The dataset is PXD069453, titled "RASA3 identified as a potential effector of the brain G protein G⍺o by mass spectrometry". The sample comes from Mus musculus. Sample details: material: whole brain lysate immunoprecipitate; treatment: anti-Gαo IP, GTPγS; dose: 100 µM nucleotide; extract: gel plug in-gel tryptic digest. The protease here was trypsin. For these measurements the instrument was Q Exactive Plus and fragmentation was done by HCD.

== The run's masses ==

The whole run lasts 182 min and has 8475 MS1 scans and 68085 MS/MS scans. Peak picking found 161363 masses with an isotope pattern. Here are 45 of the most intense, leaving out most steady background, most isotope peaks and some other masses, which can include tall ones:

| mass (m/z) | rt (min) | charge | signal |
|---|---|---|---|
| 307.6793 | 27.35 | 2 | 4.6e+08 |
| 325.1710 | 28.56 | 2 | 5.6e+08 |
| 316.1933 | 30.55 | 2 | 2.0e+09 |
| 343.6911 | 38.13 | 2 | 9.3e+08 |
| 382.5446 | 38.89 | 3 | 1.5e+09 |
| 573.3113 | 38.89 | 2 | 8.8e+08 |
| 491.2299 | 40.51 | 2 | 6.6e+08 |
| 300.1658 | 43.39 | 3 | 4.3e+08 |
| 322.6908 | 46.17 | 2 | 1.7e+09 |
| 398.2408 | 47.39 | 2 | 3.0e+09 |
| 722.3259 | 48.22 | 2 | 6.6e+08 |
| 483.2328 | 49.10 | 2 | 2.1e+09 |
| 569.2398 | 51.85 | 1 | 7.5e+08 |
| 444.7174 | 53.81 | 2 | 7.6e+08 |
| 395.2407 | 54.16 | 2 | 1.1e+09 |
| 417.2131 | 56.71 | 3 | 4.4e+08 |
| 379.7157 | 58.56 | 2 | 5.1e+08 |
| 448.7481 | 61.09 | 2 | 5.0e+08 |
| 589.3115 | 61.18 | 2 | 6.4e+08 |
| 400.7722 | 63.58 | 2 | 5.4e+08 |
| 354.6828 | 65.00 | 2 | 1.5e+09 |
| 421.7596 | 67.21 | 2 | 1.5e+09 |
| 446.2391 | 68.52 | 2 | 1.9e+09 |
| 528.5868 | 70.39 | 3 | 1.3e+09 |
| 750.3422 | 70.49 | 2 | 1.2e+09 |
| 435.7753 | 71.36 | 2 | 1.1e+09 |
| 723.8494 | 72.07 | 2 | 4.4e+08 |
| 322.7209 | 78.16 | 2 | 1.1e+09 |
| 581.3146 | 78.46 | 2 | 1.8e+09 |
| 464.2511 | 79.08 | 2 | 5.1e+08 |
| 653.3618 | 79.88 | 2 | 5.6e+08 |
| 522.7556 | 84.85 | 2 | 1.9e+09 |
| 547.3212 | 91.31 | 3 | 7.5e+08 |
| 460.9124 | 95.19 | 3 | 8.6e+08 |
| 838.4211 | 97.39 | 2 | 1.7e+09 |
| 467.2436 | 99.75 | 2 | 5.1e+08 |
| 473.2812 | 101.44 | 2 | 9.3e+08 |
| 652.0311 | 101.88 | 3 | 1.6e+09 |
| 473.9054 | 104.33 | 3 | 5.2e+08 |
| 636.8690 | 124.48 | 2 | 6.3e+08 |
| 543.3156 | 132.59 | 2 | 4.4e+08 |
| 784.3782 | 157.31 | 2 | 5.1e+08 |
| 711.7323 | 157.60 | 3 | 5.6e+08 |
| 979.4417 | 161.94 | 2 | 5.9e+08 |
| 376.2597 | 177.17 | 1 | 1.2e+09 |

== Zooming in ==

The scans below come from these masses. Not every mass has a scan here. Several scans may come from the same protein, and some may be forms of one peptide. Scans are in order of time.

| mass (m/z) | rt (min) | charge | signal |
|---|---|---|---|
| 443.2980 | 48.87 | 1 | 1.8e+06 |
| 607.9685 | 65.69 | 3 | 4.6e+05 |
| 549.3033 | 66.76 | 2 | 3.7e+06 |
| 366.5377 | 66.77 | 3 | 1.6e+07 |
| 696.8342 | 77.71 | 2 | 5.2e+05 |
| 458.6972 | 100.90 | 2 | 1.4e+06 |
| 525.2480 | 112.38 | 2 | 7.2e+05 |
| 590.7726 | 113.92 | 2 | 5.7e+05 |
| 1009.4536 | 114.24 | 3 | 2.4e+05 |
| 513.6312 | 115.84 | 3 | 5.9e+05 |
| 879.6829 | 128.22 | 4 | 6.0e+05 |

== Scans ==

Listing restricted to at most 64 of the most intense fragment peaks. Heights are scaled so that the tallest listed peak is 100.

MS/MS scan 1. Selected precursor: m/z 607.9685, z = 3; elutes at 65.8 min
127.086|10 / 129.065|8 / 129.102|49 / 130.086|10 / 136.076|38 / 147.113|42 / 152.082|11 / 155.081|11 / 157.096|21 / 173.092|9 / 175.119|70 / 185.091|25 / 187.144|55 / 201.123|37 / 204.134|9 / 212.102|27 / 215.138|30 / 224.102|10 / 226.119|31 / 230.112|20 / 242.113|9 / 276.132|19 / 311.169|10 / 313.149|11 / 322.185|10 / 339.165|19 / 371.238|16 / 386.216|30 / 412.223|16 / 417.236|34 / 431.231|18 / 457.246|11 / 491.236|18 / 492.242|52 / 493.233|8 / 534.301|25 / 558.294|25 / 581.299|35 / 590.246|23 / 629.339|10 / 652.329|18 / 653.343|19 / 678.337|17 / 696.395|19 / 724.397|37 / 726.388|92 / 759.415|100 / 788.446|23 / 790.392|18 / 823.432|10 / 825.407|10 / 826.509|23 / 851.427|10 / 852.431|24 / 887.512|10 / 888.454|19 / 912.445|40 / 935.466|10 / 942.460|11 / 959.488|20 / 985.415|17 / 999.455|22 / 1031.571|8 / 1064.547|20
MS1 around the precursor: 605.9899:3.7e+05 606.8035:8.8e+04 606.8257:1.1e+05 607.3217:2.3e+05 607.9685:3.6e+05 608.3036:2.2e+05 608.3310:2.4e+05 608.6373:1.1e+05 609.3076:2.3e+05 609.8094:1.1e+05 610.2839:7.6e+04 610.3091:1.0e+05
Possible sequences:
- SAATQMAPPSGPPATAPGGR [near certain]
Protein: C-Jun-amino-terminal kinase-interacting protein 1 (Mapk8ip1, Q9WVI9)
Explained peaks: 175.119 (y_1); 386.216 (y_4); 457.246 (y_5); 558.294 (y_6); 629.339 (y_7); 726.388 (y_8); 823.432 (y_9); 412.223 (y_9^2); 1064.547 (y_12); 581.299 (y_13^2); 230.112 (b_3); 999.455 (b_11); 212.102 (b_3-H2O); 313.149 (b_4-H2O); 224.102 (int PSG-H2O); 226.119 (int APG); 242.113 (int PSG); 339.165 (int PPSG)

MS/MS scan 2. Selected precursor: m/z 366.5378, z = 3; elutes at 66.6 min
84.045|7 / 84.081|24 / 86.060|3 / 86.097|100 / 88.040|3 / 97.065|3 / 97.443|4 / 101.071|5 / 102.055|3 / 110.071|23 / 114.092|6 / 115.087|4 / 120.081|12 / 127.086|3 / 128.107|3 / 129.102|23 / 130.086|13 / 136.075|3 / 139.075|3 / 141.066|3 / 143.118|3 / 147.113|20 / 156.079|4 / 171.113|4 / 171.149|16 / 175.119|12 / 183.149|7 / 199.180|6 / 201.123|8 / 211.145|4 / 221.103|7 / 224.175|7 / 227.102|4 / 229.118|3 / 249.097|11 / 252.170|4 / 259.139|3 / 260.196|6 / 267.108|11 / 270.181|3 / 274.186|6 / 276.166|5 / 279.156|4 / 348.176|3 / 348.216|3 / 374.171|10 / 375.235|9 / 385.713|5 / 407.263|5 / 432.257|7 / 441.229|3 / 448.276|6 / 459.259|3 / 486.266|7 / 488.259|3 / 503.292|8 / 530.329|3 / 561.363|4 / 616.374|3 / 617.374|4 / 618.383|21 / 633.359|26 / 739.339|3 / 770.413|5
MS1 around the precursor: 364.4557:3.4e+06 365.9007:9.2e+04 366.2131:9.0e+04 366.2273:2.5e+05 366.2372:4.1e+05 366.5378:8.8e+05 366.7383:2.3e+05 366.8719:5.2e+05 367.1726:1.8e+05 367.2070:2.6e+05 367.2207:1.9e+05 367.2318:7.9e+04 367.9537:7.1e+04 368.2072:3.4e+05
Possible sequences:
- VVEHPEFLK [near certain]
Protein: Gelsolin (Gsn, P13020)
Explained peaks: 147.113 (y_1); 260.196 (y_2); 407.263 (y_3); 633.359 (y_5); 770.413 (y_6); 385.713 (y_6^2); 129.102 (y_1-H2O); 130.086 (y_1-NH3); 441.229 (y_7-H2O^2); 171.149 (a_2); 201.123 (int VE-CO); 227.102 (int PE); 229.118 (int VE); 249.097 (int EH-H2O); 267.108 (int EH); 374.171 (int PEF); 84.045 (immonium E-H2O); 84.081 (immonium K-NH3); 86.097 (immonium L/I); 102.055 (immonium E); 110.071 (immonium H); 120.081 (immonium F)

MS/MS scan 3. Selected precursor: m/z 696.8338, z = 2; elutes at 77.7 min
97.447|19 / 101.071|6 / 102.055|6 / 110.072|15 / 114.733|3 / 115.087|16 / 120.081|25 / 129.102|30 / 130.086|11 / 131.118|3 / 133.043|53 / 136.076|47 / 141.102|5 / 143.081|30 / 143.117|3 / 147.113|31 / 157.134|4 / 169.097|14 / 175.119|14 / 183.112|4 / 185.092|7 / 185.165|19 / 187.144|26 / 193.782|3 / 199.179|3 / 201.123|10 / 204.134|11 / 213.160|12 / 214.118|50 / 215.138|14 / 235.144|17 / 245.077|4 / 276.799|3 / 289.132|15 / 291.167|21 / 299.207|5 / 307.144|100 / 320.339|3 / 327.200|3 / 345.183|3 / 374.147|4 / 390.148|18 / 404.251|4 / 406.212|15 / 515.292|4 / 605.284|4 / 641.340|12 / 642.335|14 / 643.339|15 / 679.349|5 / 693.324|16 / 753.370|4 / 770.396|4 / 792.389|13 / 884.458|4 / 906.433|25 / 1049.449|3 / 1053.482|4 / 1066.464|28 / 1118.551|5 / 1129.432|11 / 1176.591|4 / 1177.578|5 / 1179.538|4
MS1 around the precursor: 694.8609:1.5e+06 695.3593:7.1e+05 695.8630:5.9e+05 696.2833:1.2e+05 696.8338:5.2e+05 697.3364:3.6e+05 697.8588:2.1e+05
Possible sequences:
- AAALC(cam)NVC(cam)ELSGK [near certain]
Protein: Trafficking protein particle complex subunit 11 (Trappc11, B2RXC1)
Explained peaks: 147.113 (y_1); 204.134 (y_2); 291.167 (y_3); 404.251 (y_4); 693.324 (y_6); 792.389 (y_7); 906.433 (y_8); 1066.464 (y_9); 1179.538 (y_10); 143.081 (b_2); 214.118 (b_3); 327.200 (b_4); 129.102 (y_1-H2O); 130.086 (y_1-NH3); 115.087 (a_2); 299.207 (a_4); 374.147 (int C(cam)NV); 102.055 (immonium E); 133.043 (immonium C(cam))

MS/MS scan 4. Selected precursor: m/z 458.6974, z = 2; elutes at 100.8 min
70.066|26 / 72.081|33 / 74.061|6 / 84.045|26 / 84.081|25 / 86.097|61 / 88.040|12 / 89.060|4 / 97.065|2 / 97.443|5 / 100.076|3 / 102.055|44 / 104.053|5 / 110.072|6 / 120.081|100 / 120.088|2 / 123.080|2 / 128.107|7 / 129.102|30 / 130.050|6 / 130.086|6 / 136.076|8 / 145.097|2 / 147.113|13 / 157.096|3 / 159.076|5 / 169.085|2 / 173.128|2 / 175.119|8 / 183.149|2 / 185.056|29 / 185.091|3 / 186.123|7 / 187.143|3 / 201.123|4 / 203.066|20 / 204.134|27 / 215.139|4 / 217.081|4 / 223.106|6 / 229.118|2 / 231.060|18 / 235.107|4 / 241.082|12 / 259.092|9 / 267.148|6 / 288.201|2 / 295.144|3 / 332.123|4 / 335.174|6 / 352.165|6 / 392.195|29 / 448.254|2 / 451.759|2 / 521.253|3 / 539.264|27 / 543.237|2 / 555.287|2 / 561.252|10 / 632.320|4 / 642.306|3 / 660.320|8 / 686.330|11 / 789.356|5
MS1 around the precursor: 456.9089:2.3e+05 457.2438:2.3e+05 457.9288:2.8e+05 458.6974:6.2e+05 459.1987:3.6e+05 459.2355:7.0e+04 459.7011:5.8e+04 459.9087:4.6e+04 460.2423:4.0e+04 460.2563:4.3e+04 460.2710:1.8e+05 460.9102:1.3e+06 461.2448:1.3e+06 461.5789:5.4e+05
Possible sequences:
- DDFFGMGK [near certain]
Protein: C-Jun-amino-terminal kinase-interacting protein 3 (Mapk8ip3, Q9ESN9)
Explained peaks: 147.113 (y_1); 204.134 (y_2); 335.174 (y_3); 392.195 (y_4); 539.264 (y_5); 686.330 (y_6); 231.060 (b_2); 129.102 (y_1-H2O); 130.086 (y_1-NH3); 186.123 (y_2-H2O); 88.040 (a_1); 203.066 (a_2); 352.165 (int FFG); 84.081 (immonium K-NH3); 104.053 (immonium M); 120.081 (immonium F)

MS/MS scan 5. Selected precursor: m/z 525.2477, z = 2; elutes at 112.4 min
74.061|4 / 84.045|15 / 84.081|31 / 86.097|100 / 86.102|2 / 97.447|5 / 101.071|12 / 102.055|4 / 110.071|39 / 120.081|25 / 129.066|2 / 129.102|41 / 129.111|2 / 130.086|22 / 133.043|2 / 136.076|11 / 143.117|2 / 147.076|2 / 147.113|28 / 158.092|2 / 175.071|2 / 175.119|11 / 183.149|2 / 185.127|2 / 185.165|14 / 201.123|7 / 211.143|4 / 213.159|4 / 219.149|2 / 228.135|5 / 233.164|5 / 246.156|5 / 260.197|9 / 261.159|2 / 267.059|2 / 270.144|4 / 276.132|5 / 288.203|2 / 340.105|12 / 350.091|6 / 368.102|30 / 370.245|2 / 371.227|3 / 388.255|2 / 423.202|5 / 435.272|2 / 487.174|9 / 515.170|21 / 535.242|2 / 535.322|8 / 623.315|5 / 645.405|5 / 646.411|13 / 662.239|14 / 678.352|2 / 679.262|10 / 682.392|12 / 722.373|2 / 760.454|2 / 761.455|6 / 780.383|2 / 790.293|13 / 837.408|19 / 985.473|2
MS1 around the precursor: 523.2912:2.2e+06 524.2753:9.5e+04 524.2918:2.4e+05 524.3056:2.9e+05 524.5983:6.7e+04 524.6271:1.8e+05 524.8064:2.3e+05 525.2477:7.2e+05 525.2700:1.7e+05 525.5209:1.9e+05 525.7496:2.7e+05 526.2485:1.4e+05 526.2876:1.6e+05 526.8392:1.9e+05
Possible sequences:
- C(pyrocam)SHFFQLK [likely]
Protein: C-Jun-amino-terminal kinase-interacting protein 1 (Mapk8ip1, Q9WVI9), if the peptide is right
Explained peaks: 147.113 (y_1); 260.197 (y_2); 388.255 (y_3); 535.322 (y_4); 682.392 (y_5); 368.102 (b_3); 515.170 (b_4); 662.239 (b_5); 790.293 (b_6); 129.102 (y_1-H2O); 130.086 (y_1-NH3); 370.245 (y_3-H2O); 371.227 (y_3-NH3); 350.091 (b_3-H2O); 340.105 (a_3); 487.174 (a_4); 276.132 (int FQ); 423.202 (int FFQ); 84.045 (immonium Q-NH3); 84.081 (immonium K-NH3); 86.097 (immonium L/I); 101.071 (immonium Q); 110.071 (immonium H); 120.081 (immonium F)

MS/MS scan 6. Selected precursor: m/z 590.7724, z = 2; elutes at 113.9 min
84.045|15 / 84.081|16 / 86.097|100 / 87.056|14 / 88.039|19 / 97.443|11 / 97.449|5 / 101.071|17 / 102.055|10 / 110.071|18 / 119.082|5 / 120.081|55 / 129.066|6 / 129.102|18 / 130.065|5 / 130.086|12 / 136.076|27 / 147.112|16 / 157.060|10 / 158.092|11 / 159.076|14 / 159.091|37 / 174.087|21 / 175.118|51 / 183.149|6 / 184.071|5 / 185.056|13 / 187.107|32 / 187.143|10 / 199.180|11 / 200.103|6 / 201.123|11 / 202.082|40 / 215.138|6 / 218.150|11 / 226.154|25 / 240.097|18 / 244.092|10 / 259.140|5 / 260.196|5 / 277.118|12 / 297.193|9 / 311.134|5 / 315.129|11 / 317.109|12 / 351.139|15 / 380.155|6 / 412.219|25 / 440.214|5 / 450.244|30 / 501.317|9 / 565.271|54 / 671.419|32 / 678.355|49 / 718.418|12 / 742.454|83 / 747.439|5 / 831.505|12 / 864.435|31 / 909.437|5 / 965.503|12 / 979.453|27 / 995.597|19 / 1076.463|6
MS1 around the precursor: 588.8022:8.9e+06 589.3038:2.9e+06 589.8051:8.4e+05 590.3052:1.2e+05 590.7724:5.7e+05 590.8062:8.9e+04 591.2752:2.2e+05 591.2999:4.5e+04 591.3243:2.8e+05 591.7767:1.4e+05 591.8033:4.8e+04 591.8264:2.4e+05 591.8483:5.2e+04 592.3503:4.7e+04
Possible sequences:
- NSDWIDQFR [near certain]
Protein: C-Jun-amino-terminal kinase-interacting protein 1 (Mapk8ip1, Q9WVI9)
Explained peaks: 175.118 (y_1); 450.244 (y_3); 565.271 (y_4); 678.355 (y_5); 864.435 (y_6); 979.453 (y_7); 202.082 (b_2); 317.109 (b_3); 158.092 (y_1-NH3); 184.071 (b_2-H2O); 185.056 (b_2-NH3); 87.056 (a_1); 174.087 (a_2); 244.092 (int DQ); 84.045 (immonium Q-NH3); 86.097 (immonium L/I); 88.039 (immonium D); 101.071 (immonium Q); 120.081 (immonium F); 159.091 (immonium W)

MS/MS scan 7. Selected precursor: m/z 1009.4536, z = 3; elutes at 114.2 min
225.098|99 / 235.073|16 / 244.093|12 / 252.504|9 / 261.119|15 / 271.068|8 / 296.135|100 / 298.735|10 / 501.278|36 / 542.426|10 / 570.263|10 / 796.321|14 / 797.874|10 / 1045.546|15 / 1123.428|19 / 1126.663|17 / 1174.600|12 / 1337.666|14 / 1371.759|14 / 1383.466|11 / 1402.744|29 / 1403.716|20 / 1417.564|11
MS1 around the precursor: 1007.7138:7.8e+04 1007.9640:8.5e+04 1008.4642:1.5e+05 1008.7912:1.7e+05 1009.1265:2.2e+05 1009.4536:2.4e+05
Possible sequences:
- SHALC(cam)Q(deam)ISAGSRPLEFFPDDDC(cam)TSSAR via the M+1 peak [toss-up]
- SHALC(cam)QISAGSRPLEFFPDDDC(cam)TSSAR via the M+2 peak [long shot]
Either deamidation, or the instrument picked a heavier isotope.
Protein: C-Jun-amino-terminal kinase-interacting protein 3 (Mapk8ip3, Q9ESN9), if the peptide is right
Explained peaks for the first candidate: 796.321 (y_7); 1123.428 (y_10); 1417.564 (y_12); 225.098 (b_2); 296.135 (b_3)

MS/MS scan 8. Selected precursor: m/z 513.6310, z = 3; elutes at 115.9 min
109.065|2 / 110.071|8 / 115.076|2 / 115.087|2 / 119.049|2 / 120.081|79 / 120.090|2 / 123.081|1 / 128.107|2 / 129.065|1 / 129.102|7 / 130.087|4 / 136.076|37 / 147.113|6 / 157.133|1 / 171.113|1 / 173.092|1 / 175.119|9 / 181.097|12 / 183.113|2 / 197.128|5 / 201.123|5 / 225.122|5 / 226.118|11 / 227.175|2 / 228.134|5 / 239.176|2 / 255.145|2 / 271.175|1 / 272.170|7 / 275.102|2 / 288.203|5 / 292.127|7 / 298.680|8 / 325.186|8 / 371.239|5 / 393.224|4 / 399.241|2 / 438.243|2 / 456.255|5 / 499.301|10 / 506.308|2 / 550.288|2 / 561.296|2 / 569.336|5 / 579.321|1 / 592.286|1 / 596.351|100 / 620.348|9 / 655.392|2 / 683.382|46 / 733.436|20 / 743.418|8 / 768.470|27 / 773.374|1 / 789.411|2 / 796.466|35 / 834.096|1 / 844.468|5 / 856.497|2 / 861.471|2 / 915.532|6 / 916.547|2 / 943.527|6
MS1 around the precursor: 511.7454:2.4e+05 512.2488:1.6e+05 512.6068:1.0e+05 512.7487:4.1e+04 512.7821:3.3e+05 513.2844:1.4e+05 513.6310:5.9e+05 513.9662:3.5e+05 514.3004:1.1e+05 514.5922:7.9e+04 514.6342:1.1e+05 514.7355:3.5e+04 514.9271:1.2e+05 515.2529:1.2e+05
Possible sequences:
- RPTTLNLFPQVPR [near certain]
Protein: C-Jun-amino-terminal kinase-interacting protein 1 (Mapk8ip1, Q9WVI9)
Explained peaks: 175.119 (y_1); 272.170 (y_2); 371.239 (y_3); 499.301 (y_4); 596.351 (y_5); 298.680 (y_5^2); 743.418 (y_6); 856.497 (y_7); 456.255 (b_4); 569.336 (b_5); 683.382 (b_6); 796.466 (b_7); 943.527 (b_8); 255.145 (y_2-NH3); 579.321 (y_5-NH3); 438.243 (b_4-H2O); 655.392 (a_6); 768.470 (a_7); 915.532 (a_8); 197.128 (int VP); 226.118 (int PQ); 228.134 (int LN); 325.186 (int PQV); 120.081 (immonium F)

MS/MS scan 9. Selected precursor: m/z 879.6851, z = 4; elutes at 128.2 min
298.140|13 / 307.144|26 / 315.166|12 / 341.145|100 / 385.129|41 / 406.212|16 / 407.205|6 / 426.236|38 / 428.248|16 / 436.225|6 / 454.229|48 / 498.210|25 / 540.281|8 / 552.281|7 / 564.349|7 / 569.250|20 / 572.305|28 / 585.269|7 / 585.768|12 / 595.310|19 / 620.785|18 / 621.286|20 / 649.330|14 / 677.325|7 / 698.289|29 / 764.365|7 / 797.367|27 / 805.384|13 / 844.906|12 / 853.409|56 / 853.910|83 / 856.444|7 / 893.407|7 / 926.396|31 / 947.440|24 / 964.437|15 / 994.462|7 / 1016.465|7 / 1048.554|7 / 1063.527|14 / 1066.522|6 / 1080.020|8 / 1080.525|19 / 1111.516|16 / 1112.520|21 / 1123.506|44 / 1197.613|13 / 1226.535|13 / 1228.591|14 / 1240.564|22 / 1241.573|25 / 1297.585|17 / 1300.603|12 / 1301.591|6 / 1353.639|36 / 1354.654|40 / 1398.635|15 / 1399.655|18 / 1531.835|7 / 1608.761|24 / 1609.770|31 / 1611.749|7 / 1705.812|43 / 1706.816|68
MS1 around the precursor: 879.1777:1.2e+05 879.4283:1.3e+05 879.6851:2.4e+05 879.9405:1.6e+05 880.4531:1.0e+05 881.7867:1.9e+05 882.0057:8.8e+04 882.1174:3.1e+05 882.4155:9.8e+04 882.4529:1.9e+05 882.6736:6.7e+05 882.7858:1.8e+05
Possible sequences:
- AQVHVSEEGGEPEAMLQ(deam)VLGPKPALPEGTEDTAK [toss-up]
Protein: Gelsolin (Gsn, P13020), if the peptide is right
Explained peaks: 947.440 (y_9); 1228.591 (y_12); 1048.554 (y_20^2); 436.225 (b_4); 994.462 (b_10); 1123.506 (b_11); 1080.525 (b_21^2); 1066.522 (b_31^3)

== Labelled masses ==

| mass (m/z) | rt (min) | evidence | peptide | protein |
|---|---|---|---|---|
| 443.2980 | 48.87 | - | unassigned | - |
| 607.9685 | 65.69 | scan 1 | SAATQMAPPSGPPATAPGGR | Mapk8ip1 |
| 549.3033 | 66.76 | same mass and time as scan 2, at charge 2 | VVEHPEFLK | Gsn |
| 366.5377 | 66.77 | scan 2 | VVEHPEFLK | Gsn |
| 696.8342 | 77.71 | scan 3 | AAALC(cam)NVC(cam)ELSGK | Trappc11 |
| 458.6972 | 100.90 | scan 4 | DDFFGMGK | Mapk8ip3 |
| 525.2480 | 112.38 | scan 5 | C(pyrocam)SHFFQLK (uncertain) | Mapk8ip1, if the peptide is right |
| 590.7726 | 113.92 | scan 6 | NSDWIDQFR | Mapk8ip1 |
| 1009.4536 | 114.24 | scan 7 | SHALC(cam)Q(deam)ISAGSRPLEFFPDDDC(cam)TSSAR via the M+1 peak (only a guess) | Mapk8ip3, if the peptide is right |
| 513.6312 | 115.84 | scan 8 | RPTTLNLFPQVPR | Mapk8ip1 |
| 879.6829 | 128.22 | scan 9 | AQVHVSEEGGEPEAMLQ(deam)VLGPKPALPEGTEDTAK (only a guess) | Gsn, if the peptide is right |

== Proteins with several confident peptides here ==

- Scans 1, 6 and 8: 3 peptides of C-Jun-amino-terminal kinase-interacting protein 1 (Mapk8ip1, Q9WVI9). These scans cover residues 156-168, 236-255 and 556-564 of its 707 residues. Scan 5 may belong here too.